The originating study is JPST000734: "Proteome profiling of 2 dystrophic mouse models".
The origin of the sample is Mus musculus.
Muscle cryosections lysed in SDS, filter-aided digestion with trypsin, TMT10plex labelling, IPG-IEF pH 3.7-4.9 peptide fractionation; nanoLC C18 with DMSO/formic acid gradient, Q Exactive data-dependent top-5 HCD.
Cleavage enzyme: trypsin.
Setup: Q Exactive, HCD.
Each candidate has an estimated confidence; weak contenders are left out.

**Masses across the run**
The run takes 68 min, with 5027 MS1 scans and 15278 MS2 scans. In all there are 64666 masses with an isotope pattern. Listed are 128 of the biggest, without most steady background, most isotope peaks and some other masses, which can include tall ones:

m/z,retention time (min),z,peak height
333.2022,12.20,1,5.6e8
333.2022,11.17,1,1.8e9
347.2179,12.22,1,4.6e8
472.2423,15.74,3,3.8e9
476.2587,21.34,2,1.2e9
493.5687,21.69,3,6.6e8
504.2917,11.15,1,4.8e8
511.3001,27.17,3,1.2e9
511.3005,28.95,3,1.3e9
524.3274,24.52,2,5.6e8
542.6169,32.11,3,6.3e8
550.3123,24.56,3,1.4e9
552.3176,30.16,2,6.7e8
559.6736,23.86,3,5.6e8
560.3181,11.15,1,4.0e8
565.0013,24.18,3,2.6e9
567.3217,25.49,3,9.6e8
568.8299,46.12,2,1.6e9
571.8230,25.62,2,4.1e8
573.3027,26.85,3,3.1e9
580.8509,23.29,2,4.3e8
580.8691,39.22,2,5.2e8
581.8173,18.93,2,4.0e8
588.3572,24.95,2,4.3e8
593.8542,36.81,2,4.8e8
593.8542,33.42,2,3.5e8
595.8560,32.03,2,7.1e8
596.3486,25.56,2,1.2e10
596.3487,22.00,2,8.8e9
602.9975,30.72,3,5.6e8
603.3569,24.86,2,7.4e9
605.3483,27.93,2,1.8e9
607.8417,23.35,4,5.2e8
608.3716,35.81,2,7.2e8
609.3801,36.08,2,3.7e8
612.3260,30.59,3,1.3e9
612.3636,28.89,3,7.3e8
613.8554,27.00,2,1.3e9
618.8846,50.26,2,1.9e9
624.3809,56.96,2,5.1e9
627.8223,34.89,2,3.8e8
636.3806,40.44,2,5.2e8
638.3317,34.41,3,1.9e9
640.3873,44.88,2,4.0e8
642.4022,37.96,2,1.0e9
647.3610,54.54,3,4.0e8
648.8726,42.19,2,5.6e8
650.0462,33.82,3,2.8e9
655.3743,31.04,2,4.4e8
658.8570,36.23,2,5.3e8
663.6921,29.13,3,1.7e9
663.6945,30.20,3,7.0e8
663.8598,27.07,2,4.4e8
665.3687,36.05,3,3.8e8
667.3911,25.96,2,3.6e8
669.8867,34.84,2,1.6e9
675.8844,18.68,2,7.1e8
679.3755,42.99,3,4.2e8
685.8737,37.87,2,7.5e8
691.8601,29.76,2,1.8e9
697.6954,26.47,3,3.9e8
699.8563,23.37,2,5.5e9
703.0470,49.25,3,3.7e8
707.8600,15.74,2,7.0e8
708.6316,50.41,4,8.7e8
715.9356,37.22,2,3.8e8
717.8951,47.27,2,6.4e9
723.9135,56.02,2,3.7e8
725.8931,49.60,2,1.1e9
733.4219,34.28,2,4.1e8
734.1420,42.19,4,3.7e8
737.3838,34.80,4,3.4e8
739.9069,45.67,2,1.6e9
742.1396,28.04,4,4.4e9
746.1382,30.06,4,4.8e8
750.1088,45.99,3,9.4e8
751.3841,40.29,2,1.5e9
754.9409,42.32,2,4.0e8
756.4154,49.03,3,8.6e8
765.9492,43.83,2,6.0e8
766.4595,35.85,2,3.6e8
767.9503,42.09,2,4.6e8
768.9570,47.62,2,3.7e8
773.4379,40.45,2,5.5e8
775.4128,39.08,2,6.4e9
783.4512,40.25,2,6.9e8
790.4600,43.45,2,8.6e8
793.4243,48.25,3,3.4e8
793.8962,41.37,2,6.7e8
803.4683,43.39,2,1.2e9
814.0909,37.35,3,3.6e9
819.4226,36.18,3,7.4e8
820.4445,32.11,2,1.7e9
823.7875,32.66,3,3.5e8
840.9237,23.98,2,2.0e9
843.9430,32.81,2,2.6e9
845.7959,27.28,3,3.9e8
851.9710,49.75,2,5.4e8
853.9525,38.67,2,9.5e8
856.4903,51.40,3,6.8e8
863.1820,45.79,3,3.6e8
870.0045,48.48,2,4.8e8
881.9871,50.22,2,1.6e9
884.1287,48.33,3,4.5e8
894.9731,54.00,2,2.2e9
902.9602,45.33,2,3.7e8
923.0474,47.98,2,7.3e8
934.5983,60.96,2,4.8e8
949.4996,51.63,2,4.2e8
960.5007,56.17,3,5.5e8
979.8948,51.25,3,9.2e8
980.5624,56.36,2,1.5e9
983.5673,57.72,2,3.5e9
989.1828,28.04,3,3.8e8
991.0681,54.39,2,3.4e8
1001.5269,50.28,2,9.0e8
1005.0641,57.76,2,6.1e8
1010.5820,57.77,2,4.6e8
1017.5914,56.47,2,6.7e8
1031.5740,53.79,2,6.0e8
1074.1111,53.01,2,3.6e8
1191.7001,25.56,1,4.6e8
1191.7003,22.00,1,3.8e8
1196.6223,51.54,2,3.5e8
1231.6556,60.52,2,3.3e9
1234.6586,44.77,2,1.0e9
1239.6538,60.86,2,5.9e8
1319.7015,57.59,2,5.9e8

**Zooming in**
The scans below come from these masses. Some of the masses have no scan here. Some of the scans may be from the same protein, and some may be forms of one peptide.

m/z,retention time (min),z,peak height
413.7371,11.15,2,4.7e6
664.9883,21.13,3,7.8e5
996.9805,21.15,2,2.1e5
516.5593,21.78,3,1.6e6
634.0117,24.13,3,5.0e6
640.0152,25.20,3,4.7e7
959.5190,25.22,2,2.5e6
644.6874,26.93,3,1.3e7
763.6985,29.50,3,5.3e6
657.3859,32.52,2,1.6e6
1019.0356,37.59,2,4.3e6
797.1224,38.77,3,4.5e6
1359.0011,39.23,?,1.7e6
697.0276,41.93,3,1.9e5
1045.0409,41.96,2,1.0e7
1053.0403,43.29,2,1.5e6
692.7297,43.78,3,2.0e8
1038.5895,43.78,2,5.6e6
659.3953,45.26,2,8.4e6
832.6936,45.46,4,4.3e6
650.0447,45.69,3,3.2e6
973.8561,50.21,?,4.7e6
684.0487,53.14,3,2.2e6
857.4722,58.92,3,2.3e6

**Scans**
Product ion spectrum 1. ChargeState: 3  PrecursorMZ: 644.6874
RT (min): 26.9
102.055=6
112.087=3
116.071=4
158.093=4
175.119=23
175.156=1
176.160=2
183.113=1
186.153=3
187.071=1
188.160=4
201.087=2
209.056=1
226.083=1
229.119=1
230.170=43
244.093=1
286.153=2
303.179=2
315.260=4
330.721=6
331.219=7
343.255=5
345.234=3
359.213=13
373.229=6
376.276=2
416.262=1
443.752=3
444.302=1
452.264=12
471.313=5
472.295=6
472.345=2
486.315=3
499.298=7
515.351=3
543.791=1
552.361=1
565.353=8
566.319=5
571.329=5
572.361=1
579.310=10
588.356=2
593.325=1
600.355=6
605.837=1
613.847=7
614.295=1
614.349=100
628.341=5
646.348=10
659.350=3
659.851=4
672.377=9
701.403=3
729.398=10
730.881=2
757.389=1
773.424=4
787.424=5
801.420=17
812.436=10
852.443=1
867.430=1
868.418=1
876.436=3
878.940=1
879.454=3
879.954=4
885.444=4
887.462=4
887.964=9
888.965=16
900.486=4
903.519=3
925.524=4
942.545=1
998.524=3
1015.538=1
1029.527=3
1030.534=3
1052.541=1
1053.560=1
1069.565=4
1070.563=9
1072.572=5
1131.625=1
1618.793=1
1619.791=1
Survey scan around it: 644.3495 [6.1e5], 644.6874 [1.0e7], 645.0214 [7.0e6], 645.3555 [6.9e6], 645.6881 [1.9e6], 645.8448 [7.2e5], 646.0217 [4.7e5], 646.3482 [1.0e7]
Proposed peptides:
  (+229.16)-ELE(+14.02)GEVENEQK(+229.16)R [probable]
From: Myosin-1 (Myh1, Q5SX40) (or a close relative)
Peaks accounted for:
102.055  immonium E
112.087  immonium R-NH3
158.093  y1-NH3
175.119  y1
230.170  whole tag
330.721  y3(2+)
331.219  a1
359.213  b1
443.752  y5-NH3(2+)
444.302  a2
452.264  y5(2+)
472.295  b2
515.351  y2-NH3
566.319  y7(2+)
659.350  y9(2+)
659.851  y9(2+)+i
672.377  b4
730.881  y10(2+)
773.424  a5
787.424  y11(2+)
801.420  b5
900.486  b6
903.519  y5
1015.538  y6-NH3
1029.527  b7
1030.534  b7+i
1131.625  y7

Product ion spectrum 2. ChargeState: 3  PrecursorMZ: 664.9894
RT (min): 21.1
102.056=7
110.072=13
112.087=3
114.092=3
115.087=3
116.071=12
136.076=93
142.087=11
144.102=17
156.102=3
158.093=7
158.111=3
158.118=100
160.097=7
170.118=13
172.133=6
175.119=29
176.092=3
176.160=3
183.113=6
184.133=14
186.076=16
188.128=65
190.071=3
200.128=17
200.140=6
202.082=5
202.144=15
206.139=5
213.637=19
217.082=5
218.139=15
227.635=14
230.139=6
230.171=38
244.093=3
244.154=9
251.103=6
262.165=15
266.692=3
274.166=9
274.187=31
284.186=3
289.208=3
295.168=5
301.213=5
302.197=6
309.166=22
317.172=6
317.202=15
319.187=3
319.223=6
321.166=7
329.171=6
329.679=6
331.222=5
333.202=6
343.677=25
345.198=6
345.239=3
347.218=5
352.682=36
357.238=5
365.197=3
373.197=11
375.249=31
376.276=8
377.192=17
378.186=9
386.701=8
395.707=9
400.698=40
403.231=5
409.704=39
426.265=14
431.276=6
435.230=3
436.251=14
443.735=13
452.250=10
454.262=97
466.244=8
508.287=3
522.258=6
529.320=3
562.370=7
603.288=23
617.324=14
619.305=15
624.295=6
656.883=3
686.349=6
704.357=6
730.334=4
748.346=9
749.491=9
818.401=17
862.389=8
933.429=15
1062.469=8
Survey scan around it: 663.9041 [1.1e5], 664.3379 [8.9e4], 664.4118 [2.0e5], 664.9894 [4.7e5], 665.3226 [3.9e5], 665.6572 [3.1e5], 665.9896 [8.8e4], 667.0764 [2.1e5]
Proposed peptides:
  (+229.16)-SHYSNIEANESEEVR [confident]
From: Calpain small subunit 1 (Capns1, O88456)
Peaks accounted for:
102.056  immonium E
110.072  immonium H
112.087  immonium R-NH3
136.076  immonium Y
158.093  y1-NH3
175.119  y1
202.082  internal SN
217.082  internal ES
227.635  b2(2+)
230.171  whole tag
244.093  internal NE
251.103  internal YS
274.187  y2
289.208  a1
309.166  b3(2+)
317.202  b1
343.677  b4-H2O(2+)
352.682  b4(2+)
400.698  b5-H2O(2+)
403.231  y3
409.704  b5(2+)
426.265  a2
436.251  b2-H2O
454.262  b2
466.244  b6(2+)
522.258  b7-NH3(2+)
617.324  b3
619.305  y5
686.349  b4-H2O
704.357  b4
730.334  y6-H2O
748.346  y6
818.401  b5
862.389  y7
933.429  y8
1062.469  y9

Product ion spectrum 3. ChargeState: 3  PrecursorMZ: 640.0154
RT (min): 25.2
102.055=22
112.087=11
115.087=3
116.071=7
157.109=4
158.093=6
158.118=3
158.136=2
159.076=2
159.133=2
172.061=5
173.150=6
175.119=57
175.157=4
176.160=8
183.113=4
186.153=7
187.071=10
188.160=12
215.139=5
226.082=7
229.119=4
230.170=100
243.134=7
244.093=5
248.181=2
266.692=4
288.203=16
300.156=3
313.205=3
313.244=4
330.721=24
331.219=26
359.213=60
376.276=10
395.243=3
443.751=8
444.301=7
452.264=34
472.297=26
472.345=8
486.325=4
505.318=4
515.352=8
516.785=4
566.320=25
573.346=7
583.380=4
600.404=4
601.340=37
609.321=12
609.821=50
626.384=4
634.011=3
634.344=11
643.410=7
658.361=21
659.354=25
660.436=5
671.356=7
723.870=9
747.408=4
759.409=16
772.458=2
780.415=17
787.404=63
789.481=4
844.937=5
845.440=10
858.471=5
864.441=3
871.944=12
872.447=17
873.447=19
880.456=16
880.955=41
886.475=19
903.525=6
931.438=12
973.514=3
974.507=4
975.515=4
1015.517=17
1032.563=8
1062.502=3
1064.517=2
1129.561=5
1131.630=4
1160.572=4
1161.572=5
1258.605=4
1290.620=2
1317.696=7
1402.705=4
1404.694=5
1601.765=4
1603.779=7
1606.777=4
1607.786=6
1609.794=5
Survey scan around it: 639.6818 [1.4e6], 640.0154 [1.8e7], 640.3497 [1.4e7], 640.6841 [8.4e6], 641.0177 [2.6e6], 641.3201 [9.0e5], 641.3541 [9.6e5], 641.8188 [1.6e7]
Against scan 1, this peptide measures about 14.02 Da lighter. The peaks in common include scan 1's b2, y1, y3(2+), y5, y5(2+), y7, y7(2+) and y9(2+). Shifted by that mass, divided by the ion's charge: scan 1's b4 to 658.361, b5 to 787.404, b6 to 886.475, b7 to 1015.517, y10(2+) to 723.870.
Proposed peptides:
  (+229.16)-ELEGEVENEQK(+229.16)R [confident]
From: Myosin-1 (Myh1, Q5SX40) (or a close relative)
Peaks accounted for:
102.055  immonium E
112.087  immonium R-NH3
157.109  y1-H2O
158.093  y1-NH3
159.076  internal EG-CO
175.119  y1
187.071  internal EG
215.139  internal LE-CO
226.082  internal EN-H2O
229.119  internal EV
230.170  whole tag
243.134  internal LE
244.093  internal EN
266.692  y2(2+)
300.156  internal LEG
330.721  y3(2+)
331.219  a1
359.213  b1
395.243  y4(2+)
443.751  y5-NH3(2+)
444.301  a2
452.264  y5(2+)
472.297  b2
486.325  internal QK(+229.16)
515.352  y2-NH3
516.785  y6(2+)
566.320  y7(2+)
573.346  a3
601.340  b3
634.011  parent-H2O(3+)
634.344  parent-NH3(3+)
643.410  y3-NH3
658.361  b4
659.354  y9(2+)
660.436  y3
723.870  y10(2+)
759.409  a5
772.458  y4-NH3
780.415  y11(2+)
787.404  b5
789.481  y4
886.475  b6
903.525  y5
1015.517  b7
1032.563  y6
1129.561  b8
1131.630  y7
1258.605  b9
1317.696  y9

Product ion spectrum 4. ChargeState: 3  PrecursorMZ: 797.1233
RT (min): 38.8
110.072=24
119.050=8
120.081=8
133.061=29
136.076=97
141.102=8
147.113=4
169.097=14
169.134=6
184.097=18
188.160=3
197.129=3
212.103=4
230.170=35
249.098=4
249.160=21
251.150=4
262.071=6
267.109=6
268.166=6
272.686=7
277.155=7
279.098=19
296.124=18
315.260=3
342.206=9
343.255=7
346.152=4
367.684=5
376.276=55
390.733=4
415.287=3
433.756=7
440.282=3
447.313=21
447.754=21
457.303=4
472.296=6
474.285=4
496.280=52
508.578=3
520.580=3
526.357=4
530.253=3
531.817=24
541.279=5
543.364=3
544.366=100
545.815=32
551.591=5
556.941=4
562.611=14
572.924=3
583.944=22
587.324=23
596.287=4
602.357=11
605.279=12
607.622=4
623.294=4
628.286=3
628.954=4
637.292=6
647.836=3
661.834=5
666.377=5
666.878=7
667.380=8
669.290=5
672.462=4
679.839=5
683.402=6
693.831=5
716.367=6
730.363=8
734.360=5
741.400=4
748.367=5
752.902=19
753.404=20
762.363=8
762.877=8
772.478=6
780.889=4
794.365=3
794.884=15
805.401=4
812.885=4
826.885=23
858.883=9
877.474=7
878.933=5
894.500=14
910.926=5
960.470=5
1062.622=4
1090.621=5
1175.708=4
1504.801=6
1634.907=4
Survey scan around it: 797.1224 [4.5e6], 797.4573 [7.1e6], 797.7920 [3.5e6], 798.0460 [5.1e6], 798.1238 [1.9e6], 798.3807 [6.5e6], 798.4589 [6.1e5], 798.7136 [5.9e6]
Proposed peptides:
  (+229.16)-ARPEPNPVIEGDLK(+100.02)PAK(+229.16) [probable]
From: NADH dehydrogenase [ubiquinone] 1 alpha subcomplex subunit 8 (Ndufa8, Q9DCJ5)
Peaks accounted for:
230.170  whole tag
272.686  y3(2+)
342.206  b4(2+)
376.276  y1
390.733  b5(2+)
440.282  b2-NH3
447.313  y2
447.754  b6(2+)
496.280  b7(2+)
526.357  y3-H2O
544.366  y3
545.815  b8(2+)
602.357  b9(2+)
666.377  b4-NH3
666.878  b10(2+)
667.380  b10(2+)+i
683.402  b4
752.902  b12(2+)
753.404  b12(2+)+i
772.478  y4
877.474  b6-NH3
894.500  b6
1062.622  a8
1090.621  b8
1504.801  b12

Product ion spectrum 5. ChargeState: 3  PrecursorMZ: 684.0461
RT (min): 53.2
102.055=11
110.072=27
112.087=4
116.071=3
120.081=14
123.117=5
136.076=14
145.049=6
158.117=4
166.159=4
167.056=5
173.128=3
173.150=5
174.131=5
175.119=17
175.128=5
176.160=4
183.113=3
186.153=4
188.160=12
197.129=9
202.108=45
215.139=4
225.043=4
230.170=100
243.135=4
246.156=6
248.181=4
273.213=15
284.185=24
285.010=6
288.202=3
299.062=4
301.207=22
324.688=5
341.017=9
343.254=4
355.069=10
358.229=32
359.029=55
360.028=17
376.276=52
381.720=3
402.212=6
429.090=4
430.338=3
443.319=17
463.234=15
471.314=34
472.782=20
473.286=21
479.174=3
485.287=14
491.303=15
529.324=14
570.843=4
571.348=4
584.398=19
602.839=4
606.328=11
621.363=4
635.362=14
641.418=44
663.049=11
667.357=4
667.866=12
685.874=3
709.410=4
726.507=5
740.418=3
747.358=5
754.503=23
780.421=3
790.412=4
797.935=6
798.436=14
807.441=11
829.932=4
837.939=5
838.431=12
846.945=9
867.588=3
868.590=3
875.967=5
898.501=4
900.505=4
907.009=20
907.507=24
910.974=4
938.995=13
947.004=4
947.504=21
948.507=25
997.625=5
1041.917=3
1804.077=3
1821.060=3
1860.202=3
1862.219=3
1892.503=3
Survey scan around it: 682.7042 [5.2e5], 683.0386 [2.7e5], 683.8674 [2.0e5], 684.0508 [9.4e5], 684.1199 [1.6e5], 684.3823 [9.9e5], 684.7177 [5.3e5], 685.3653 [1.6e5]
Proposed peptides:
  (+229.16)-AGLLGLLEEM(+31.99)RDDK(+229.16) [probable]
From: Myosin-1 (Myh1, Q5SX40) (or a close relative)
Peaks accounted for:
102.055  immonium E
112.087  immonium R-NH3
230.170  whole tag
246.156  y2(2+)
273.213  a1
301.207  b1
358.229  b2
376.276  y1
381.720  y4(2+)
443.319  a3
463.234  y5(2+)
471.314  b3
491.303  y2
584.398  b4
606.328  y3
641.418  b5
726.507  a6
754.503  b6
780.421  b12(2+)
790.412  y11(2+)
837.939  b13(2+)
867.588  b7
868.590  b7+i

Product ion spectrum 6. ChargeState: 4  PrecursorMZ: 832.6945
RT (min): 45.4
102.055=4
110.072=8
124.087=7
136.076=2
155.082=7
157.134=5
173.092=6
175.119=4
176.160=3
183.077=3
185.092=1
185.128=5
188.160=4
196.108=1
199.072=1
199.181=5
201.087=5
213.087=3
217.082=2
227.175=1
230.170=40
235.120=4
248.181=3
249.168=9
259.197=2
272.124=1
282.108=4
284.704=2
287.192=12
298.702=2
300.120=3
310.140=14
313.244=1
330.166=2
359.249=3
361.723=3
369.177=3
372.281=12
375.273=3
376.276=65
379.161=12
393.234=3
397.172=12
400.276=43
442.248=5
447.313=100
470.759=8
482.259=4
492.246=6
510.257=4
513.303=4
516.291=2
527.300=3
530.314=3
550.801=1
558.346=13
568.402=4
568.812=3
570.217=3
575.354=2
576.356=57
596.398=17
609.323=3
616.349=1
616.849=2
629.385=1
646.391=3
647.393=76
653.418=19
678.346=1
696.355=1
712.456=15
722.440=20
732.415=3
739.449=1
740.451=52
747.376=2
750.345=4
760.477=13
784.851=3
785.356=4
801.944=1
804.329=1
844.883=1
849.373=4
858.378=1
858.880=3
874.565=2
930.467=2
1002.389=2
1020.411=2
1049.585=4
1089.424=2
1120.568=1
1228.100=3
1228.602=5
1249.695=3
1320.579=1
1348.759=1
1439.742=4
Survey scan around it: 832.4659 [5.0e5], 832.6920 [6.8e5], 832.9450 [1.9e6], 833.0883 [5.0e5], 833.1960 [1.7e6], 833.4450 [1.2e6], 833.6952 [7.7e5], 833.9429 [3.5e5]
Proposed peptides:
  (+229.16)-GLPVGSPPDSIVSPHHTSEDSELIAEAK(+229.16) [confident]
From: Utrophin (Utrn, E9Q6R7)
Peaks accounted for:
102.055  immonium E
110.072  immonium H
157.134  internal IA-CO
173.092  internal AE-CO
183.077  internal AE-H2O
185.092  internal SP
185.128  internal IA
199.072  internal SE-H2O
199.181  internal LI-CO
201.087  internal AE
213.087  internal PD
217.082  internal SE
227.175  internal LI
230.170  whole tag
235.120  internal PH
259.197  a1
272.124  internal AEA
282.108  internal PDS-H2O
287.192  b1
300.120  internal PDS
310.140  internal PPD
330.166  internal SEL
359.249  y1-NH3
372.281  a2
376.276  y1
397.172  internal SPPD
400.276  b2
447.313  y2
510.257  internal PPDSI
558.346  y3-H2O
568.402  a4
576.356  y3
596.398  b4
609.323  internal PPDSIV
629.385  y4-H2O
647.393  y4
653.418  b5
712.456  a6
722.440  b6-H2O
740.451  b6
760.477  y5
1049.585  b9
1228.100  b22(2+)
1228.602  b22(2+)+i
1249.695  b11
1348.759  b12

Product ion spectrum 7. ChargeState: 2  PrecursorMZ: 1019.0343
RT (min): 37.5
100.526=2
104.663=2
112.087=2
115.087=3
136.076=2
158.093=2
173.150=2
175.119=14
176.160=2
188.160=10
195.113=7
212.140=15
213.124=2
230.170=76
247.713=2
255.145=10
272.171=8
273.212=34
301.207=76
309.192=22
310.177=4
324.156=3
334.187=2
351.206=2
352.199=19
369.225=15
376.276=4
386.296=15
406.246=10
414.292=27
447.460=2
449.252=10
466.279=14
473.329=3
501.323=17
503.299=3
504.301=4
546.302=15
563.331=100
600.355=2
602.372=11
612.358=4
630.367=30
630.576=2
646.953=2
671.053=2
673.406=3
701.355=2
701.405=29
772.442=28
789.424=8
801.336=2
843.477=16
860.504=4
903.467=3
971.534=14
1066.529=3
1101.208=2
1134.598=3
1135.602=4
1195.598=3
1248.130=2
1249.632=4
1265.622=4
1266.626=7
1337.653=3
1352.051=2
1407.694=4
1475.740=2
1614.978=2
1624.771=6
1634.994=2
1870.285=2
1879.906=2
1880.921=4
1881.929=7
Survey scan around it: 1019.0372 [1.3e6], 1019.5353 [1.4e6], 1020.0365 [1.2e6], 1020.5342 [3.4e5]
Proposed peptides:
  (+229.16)-AISEAAAQYNPEPPPPR [confident]
From: Calpain small subunit 1 (Capns1, O88456)
Peaks accounted for:
112.087  immonium R-NH3
136.076  immonium Y
158.093  y1-NH3
175.119  y1
195.113  internal PP
230.170  whole tag
255.145  y2-NH3
272.171  y2
273.212  a1
301.207  b1
324.156  internal PEP
352.199  y3-NH3
369.225  y3
386.296  a2
414.292  b2
449.252  y4-NH3
466.279  y4
473.329  a3
501.323  b3
546.302  y5-NH3
563.331  y5
602.372  a4
612.358  b4-H2O
630.367  b4
673.406  a5
701.405  b5
772.442  b6
789.424  y7
843.477  b7
903.467  y8
971.534  b8
1066.529  y9
1134.598  b9
1135.602  b9+i
1265.622  y11
1407.694  y13

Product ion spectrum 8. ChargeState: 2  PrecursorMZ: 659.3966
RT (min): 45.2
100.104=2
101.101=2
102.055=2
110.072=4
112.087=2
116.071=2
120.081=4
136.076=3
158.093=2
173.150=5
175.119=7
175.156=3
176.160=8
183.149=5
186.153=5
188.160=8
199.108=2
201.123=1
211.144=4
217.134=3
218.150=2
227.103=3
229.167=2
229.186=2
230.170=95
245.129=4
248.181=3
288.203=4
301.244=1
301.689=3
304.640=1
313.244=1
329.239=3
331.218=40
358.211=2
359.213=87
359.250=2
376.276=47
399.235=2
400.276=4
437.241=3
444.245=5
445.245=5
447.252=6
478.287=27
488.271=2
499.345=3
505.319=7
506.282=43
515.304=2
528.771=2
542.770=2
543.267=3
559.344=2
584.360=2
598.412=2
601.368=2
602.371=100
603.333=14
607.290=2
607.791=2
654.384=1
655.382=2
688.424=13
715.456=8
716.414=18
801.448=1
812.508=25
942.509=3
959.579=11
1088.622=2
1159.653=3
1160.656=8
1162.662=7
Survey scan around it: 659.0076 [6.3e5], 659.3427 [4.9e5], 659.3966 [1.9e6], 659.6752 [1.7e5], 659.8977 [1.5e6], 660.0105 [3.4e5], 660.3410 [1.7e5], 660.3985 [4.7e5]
Proposed peptides:
  (+229.16)-EFPLPEK(+229.16) [confident]
From: von Willebrand factor A domain-containing protein 8 (Vwa8, Q8CC88)
Peaks accounted for:
102.055  immonium E
120.081  immonium F
183.149  internal PL-CO
199.108  internal PE-CO
211.144  internal PL
217.134  internal FP-CO
227.103  internal PE
230.170  whole tag
245.129  internal FP
331.218  a1
358.211  internal FPL
359.213  b1
359.250  y1-NH3
376.276  y1
437.241  internal PLPE
478.287  a2
488.271  b2-H2O
505.319  y2
506.282  b2
584.360  y3-H2O
602.371  y3
603.333  b3
688.424  a4
715.456  y4
716.414  b4
812.508  y5
942.509  b6
959.579  y6

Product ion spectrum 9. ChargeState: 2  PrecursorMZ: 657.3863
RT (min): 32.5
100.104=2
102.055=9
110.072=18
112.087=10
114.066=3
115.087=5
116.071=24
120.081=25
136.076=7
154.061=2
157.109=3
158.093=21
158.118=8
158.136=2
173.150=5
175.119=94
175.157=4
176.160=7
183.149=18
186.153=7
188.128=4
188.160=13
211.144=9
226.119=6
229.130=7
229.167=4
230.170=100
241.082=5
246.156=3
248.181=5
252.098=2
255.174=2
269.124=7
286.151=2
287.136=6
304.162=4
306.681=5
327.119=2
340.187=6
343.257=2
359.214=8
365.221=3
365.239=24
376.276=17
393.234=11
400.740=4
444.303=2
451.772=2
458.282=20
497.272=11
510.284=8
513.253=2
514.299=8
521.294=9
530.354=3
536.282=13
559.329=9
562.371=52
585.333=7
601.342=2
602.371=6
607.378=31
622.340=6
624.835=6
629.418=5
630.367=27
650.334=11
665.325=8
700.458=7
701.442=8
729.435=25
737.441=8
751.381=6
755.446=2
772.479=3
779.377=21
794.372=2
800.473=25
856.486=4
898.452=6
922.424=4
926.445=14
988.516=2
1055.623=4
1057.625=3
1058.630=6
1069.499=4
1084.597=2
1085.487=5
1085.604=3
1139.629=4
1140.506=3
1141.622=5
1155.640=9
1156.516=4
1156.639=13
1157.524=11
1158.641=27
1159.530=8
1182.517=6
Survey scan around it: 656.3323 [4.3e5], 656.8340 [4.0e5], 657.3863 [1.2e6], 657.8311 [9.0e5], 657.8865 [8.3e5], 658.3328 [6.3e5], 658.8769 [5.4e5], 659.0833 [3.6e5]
Proposed peptides:
  (+229.16)-K(+100.02)TAVAPIER [probable]
From: ADP/ATP translocase 1 (Slc25a4, P48962) (or a close relative)
Peaks accounted for:
102.055  immonium E
112.087  immonium R-NH3
157.109  y1-H2O
158.093  y1-NH3
175.119  y1
230.170  whole tag
286.151  y2-H2O
287.136  y2-NH3
304.162  y2
340.187  internal PIE
365.221  b4(2+)
400.740  b5(2+)
458.282  b1
497.272  y4-NH3
514.299  y4
559.329  b2
585.333  y5
602.371  a3
630.367  b3
701.442  a4
729.435  b4
755.446  y7
772.479  a5
800.473  b5
856.486  y8

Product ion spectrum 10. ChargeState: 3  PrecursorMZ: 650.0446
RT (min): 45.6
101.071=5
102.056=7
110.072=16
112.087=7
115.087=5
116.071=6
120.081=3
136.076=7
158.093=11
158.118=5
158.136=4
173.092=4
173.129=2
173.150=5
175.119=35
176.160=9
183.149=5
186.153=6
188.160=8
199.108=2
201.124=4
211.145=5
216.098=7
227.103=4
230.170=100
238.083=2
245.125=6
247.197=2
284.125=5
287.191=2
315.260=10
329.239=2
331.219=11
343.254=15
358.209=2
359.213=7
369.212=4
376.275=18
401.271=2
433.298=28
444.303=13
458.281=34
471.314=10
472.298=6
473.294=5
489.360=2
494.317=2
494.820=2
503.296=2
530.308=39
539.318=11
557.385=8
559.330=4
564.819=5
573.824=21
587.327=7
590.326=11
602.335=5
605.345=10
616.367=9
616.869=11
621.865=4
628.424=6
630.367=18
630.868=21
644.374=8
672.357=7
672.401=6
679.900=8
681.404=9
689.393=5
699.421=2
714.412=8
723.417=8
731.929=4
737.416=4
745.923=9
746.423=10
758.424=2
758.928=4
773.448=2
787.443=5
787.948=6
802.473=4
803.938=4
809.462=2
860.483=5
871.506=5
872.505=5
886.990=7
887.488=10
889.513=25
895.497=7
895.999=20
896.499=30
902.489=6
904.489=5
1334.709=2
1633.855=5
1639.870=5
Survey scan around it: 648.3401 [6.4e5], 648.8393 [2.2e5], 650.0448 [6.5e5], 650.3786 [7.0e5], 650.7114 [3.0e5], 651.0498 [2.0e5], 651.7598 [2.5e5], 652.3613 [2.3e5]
Proposed peptides:
  (+229.16)-LDEK(+229.16)DSLVSQLSR [confident]
From: Myosin-1 (Myh1, Q5SX40)
Peaks accounted for:
101.071  immonium Q
102.056  immonium E
112.087  immonium R-NH3
158.093  y1-NH3
175.119  y1
230.170  whole tag
245.125  y2-NH3
315.260  a1
343.254  b1
358.209  y3-NH3
458.281  b2
503.296  y4
530.308  b5(2+)
559.330  a3
564.819  b6-H2O(2+)
573.824  b6(2+)
587.327  b3
590.326  y5
602.335  internal DEK(+229.16)
630.367  b7(2+)
630.868  b7(2+)+i
672.401  y10-H2O(2+)
679.900  b8(2+)
681.404  y10(2+)
689.393  y6
714.412  b9-H2O(2+)
723.417  b9(2+)
737.416  y11-NH3(2+)
745.923  y11(2+)
746.423  y11(2+)+i
787.443  b10(2+)
787.948  b10(2+)+i
802.473  y7
871.506  y8-H2O
872.505  y8-H2O+i
889.513  y8

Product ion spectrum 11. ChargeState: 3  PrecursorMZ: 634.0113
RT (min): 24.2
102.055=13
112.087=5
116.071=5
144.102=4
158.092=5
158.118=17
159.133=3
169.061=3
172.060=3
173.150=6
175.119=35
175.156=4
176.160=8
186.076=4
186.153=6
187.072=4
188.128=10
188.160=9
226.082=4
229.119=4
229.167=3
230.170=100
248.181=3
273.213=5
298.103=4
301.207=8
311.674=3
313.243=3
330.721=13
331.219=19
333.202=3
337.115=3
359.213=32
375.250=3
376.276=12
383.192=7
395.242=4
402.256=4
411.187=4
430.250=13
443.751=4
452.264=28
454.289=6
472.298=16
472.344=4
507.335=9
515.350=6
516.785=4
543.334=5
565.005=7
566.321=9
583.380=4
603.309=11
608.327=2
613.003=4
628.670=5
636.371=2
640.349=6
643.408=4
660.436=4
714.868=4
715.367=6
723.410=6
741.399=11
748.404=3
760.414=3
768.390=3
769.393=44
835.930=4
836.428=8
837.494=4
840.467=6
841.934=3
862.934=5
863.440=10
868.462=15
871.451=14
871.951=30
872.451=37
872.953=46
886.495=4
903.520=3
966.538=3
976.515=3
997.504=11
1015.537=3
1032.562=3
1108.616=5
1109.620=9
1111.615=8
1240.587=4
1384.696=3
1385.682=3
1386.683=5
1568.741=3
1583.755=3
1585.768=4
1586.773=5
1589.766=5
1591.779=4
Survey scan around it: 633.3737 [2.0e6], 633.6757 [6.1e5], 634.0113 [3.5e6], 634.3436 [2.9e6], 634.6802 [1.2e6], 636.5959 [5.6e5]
Compared with scan 3, the neutral mass is about 18.01 Da lighter. The peaks in common include scan 3's y3, y3(2+), y4(2+), y5, y5(2+), y6, y6(2+) and y7(2+). Moved by the same mass: that scan's b4 to 640.349, b5 to 769.393, b6 to 868.462, b7 to 997.504, b9 to 1240.587.
Proposed peptides:
  (+229.16)-ELE(-18.01)GEVENEQK(+229.16)R [likely]
  (+229.16)-ELEGE(-18.01)VENEQK(+229.16)R [unlikely]
From: Myosin-1 (Myh1, Q5SX40) (or a close relative)
Peaks accounted for (top candidate):
102.055  immonium E
112.087  immonium R-NH3
158.092  y1-NH3
175.119  y1
230.170  whole tag
298.103  internal E(-18.01)GE
330.721  y3(2+)
331.219  a1
359.213  b1
395.242  y4(2+)
411.187  internal LE(-18.01)GE
443.751  y5-NH3(2+)
452.264  y5(2+)
454.289  b2-H2O
472.298  b2
515.350  y2-NH3
516.785  y6(2+)
566.321  y7(2+)
640.349  b4
643.408  y3-NH3
660.436  y3
714.868  y10(2+)
715.367  y10(2+)+i
741.399  a5
769.393  b5
840.467  a6
868.462  b6
886.495  y5-NH3
903.520  y5
997.504  b7
1015.537  y6-NH3
1032.562  y6
1240.587  b9

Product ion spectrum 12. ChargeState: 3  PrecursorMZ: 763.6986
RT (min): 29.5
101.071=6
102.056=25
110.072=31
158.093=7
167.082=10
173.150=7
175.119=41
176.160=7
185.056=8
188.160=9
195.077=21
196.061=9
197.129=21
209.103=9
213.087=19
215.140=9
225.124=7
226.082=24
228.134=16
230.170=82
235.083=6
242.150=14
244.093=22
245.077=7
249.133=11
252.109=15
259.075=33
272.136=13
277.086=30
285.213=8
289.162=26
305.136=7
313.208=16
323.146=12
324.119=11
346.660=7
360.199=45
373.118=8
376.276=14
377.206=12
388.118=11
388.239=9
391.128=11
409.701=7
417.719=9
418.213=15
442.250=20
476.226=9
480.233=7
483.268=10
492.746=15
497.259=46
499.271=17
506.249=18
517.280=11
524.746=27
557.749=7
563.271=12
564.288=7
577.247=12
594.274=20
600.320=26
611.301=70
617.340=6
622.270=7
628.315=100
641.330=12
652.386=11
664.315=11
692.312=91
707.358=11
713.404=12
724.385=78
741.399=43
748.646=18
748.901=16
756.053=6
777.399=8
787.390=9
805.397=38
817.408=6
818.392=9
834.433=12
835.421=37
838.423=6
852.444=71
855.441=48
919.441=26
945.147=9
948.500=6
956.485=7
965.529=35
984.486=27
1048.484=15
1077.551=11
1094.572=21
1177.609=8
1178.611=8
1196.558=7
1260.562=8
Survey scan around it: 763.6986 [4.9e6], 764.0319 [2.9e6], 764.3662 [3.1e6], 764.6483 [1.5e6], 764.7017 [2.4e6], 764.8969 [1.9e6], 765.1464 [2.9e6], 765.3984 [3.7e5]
Proposed peptides: no reliable match

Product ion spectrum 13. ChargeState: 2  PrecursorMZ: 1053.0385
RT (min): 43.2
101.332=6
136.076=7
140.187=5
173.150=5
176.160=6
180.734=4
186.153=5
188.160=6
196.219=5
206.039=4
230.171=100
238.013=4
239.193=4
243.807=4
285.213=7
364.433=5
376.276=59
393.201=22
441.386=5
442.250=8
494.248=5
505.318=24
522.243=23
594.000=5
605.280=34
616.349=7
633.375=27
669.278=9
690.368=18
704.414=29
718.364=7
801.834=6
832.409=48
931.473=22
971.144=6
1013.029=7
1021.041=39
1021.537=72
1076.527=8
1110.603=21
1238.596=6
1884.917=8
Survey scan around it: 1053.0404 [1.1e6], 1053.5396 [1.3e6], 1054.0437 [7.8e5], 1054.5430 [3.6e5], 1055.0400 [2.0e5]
Proposed peptides:
  (+229.16)-M(+31.99)EM(+15.99)INVSGYVAQEK(+229.16) [probable]
From: Lon protease homolog, mitochondrial (Lonp1, Q8CGK3)
Peaks accounted for:
136.076  immonium Y
230.171  whole tag
376.276  y1
393.201  b1
494.248  a2
505.318  y2
522.243  b2
605.280  b3-CH4SO
616.349  y3-NH3
633.375  y3
669.278  b3
704.414  y4
718.364  b4-CH4SO
832.409  b5-CH4SO
931.473  b6-CH4SO
1021.041  parent-CH4SO(2+)
1021.537  parent-CH4SO(2+)+i
1110.603  y8
1238.596  b9-CH4SO

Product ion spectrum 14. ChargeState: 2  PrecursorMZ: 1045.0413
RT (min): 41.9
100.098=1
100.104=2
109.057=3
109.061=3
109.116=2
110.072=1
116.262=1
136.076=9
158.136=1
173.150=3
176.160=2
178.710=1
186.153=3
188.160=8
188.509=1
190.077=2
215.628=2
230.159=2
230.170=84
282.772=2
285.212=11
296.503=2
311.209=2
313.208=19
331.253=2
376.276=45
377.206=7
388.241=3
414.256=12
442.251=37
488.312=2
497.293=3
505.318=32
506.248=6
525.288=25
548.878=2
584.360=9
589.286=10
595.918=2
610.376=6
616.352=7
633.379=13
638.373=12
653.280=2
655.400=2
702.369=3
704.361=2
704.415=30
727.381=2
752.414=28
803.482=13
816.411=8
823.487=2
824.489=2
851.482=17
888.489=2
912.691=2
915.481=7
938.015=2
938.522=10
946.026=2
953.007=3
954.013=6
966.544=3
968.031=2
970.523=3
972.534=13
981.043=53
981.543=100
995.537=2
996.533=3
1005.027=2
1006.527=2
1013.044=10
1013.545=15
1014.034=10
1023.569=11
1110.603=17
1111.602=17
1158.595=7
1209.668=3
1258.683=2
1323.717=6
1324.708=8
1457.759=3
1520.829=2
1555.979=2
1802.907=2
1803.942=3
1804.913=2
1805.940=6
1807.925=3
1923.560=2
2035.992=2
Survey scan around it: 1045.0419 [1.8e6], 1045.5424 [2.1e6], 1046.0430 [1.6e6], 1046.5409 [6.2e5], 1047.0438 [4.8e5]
Against scan 13, this peptide measures about 15.99 Da lighter. The peaks in common include scan 13's y1, y2, y3, y4 and y8. Shifted by that mass: that scan's b1 to 377.206, b2 to 506.248, b3 to 653.280.
Proposed peptides:
  (+229.16)-M(+15.99)EM(+15.99)INVSGYVAQEK(+229.16) [confident]
From: Lon protease homolog, mitochondrial (Lonp1, Q8CGK3)
Peaks accounted for:
136.076  immonium Y
230.170  whole tag
376.276  y1
377.206  b1
442.251  b2-CH4SO
505.318  y2
506.248  b2
589.286  b3-CH4SO
616.352  y3-NH3
633.379  y3
653.280  b3
702.369  b4-CH4SO
704.415  y4
803.482  y5
816.411  b5-CH4SO
915.481  b6-CH4SO
966.544  y6
1013.044  parent-CH4SO(2+)
1013.545  parent-CH4SO(2+)+i
1023.569  y7
1110.603  y8
1111.602  y8+i
1209.668  y9
1323.717  y10

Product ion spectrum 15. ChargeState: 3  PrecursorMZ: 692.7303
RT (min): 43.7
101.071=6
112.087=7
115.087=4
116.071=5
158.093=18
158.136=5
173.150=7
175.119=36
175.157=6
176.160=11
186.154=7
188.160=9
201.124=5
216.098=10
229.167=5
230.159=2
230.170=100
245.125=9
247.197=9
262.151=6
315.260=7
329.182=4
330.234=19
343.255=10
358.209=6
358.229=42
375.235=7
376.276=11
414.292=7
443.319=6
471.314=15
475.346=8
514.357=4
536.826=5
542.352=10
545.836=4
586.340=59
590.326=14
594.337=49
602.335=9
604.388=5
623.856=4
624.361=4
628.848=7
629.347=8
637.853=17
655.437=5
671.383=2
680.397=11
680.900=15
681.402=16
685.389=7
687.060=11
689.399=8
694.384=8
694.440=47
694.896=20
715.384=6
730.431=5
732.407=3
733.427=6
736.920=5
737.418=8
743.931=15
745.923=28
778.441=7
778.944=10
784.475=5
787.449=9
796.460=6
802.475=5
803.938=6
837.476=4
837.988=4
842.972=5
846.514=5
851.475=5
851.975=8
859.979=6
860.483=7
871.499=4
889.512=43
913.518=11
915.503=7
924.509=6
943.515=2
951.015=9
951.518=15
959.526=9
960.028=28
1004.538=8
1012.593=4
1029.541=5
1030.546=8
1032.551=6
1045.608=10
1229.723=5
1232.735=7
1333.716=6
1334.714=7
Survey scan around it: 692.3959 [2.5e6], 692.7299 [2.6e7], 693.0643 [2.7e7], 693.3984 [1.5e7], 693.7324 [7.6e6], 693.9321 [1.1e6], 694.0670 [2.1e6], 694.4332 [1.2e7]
Against scan 10, the neutral mass is about 128.06 Da heavier. The peaks in common include scan 10's y1, y5, y6, y7, y8, y10(2+) and y11(2+). Shifted by that mass, divided by the ion's charge: scan 10's b1 to 471.314 (b2 here), b2 to 586.340 (b3 here), b3 to 715.384 (b4 here), b5(2+) to 594.337 (b6(2+) here), b6(2+) to 637.853 (b7(2+) here).
Proposed peptides:
  (+229.16)-QLDEK(+229.16)DSLVSQLSR [confident]
From: Myosin-1 (Myh1, Q5SX40)
Peaks accounted for:
101.071  immonium Q
112.087  immonium R-NH3
158.093  y1-NH3
175.119  y1
201.124  internal SL
216.098  internal SQ
230.170  whole tag
245.125  y2-NH3
262.151  y2
329.182  internal SQL
330.234  a1
358.209  y3-NH3
358.229  b1
375.235  y3
443.319  a2
471.314  b2
536.826  b5(2+)
586.340  b3
590.326  y5
594.337  b6(2+)
602.335  internal DEK(+229.16)
628.848  b7-H2O(2+)
629.347  b7-H2O(2+)+i
637.853  b7(2+)
671.383  y6-H2O
681.402  y10(2+)
685.389  b8-H2O(2+)
689.399  y6
715.384  b4
736.920  y11-H2O(2+)
737.418  y11-H2O(2+)+i
743.931  b9(2+)
745.923  y11(2+)
778.441  b10-H2O(2+)
778.944  b10-H2O(2+)+i
784.475  y7-H2O
787.449  b10(2+)
802.475  y7
851.475  b11(2+)
851.975  b11(2+)+i
859.979  y13(2+)
860.483  y13(2+)+i
871.499  y8-H2O
889.512  y8
1004.538  y9

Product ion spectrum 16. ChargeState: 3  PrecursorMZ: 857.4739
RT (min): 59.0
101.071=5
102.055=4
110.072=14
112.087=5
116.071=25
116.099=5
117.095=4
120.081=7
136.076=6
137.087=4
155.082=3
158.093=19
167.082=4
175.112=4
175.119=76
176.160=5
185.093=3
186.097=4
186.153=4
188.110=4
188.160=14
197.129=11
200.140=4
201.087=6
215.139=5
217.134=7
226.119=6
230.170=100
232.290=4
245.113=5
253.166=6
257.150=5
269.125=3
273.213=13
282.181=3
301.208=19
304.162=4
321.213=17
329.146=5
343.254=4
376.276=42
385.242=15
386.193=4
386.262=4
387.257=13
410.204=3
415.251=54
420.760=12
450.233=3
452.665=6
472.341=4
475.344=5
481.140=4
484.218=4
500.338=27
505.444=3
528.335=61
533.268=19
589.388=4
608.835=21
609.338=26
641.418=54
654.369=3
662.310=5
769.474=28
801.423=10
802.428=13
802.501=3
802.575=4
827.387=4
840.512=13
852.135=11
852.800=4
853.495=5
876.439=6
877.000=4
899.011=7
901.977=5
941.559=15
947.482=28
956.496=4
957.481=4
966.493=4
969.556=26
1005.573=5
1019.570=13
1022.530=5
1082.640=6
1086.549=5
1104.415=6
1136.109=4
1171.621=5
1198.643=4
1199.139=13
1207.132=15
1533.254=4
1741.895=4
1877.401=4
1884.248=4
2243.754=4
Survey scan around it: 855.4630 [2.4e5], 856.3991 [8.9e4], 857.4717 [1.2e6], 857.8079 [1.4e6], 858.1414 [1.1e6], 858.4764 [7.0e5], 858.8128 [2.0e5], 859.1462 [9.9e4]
Proposed peptides:
  (+229.16)-ANLLQAEIE(+14.02)ELRATLEQTER [possible]
  (+229.16)-ANLLQAEIEE(+14.02)LRATLEQTER [possible]
From: Myosin-1 (Myh1, Q5SX40) (or a close relative)
Peaks accounted for (top candidate):
101.071  immonium Q
102.055  immonium E
112.087  immonium R-NH3
158.093  y1-NH3
175.119  y1
197.129  internal TL-H2O
201.087  internal AE
215.139  internal TL
230.170  whole tag
257.150  internal IE(+14.02)
273.213  a1
301.208  b1
304.162  y2
329.146  internal QAE
386.193  internal EIE(+14.02)
387.257  a2
415.251  b2
500.338  a3
528.335  b3
533.268  y4
608.835  y10(2+)
609.338  y10(2+)+i
641.418  b4
662.310  y5
769.474  b5
801.423  y13(2+)
840.512  b6
876.439  y7
941.559  a7
947.482  y8
956.496  y16-H2O(2+)
969.556  b7
1019.570  b16(2+)
1082.640  b8
1086.549  y9-NH3
1198.643  b19(2+)

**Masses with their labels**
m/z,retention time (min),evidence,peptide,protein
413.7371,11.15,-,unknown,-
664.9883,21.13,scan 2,(+229.16)-SHYSNIEANESEEVR,Capns1
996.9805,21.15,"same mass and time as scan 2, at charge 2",(+229.16)-SHYSNIEANESEEVR,Capns1
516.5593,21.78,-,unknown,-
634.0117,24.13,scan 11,(+229.16)-ELE(-18.01)GEVENEQK(+229.16)R (site uncertain),Myh1 (or a close relative)
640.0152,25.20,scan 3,(+229.16)-ELEGEVENEQK(+229.16)R,Myh1 (or a close relative)
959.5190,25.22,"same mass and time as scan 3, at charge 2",(+229.16)-ELEGEVENEQK(+229.16)R,Myh1 (or a close relative)
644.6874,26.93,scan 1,(+229.16)-ELE(+14.02)GEVENEQK(+229.16)R,Myh1 (or a close relative)
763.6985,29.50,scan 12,unknown,-
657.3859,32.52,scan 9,(+229.16)-K(+100.02)TAVAPIER,Slc25a4 (or a close relative)
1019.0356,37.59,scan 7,(+229.16)-AISEAAAQYNPEPPPPR,Capns1
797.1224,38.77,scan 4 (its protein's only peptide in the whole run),(+229.16)-ARPEPNPVIEGDLK(+100.02)PAK(+229.16),Ndufa8 (rests on one peptide)
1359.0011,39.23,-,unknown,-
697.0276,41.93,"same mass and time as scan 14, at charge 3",(+229.16)-M(+15.99)EM(+15.99)INVSGYVAQEK(+229.16),Lonp1
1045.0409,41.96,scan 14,(+229.16)-M(+15.99)EM(+15.99)INVSGYVAQEK(+229.16),Lonp1
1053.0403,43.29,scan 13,(+229.16)-M(+31.99)EM(+15.99)INVSGYVAQEK(+229.16),Lonp1
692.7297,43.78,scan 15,(+229.16)-QLDEK(+229.16)DSLVSQLSR,Myh1
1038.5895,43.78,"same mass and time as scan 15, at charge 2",(+229.16)-QLDEK(+229.16)DSLVSQLSR,Myh1
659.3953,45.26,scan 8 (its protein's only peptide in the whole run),(+229.16)-EFPLPEK(+229.16),Vwa8 (rests on one peptide)
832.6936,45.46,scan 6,(+229.16)-GLPVGSPPDSIVSPHHTSEDSELIAEAK(+229.16),Utrn
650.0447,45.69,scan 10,(+229.16)-LDEK(+229.16)DSLVSQLSR,Myh1
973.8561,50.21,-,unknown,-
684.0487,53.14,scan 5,(+229.16)-AGLLGLLEEM(+31.99)RDDK(+229.16),Myh1 (or a close relative)
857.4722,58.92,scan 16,(+229.16)-ANLLQAEIE(+14.02)ELRATLEQTER (site uncertain),Myh1 (or a close relative)

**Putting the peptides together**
- Scans 1, 3, 5, 10, 11, 15 and 16: 5 peptides of Myosin-1 (Myh1, Q5SX40). These scans cover residues 774-787, 1297-1310, 1685-1704 and 1828-1839 of its 1942 residues. 3 of the peptides could also come from a close relative.
- Scans 2 and 7: 2 peptides of Calpain small subunit 1 (Capns1, O88456). These scans cover residues 68-99 of its 268 residues.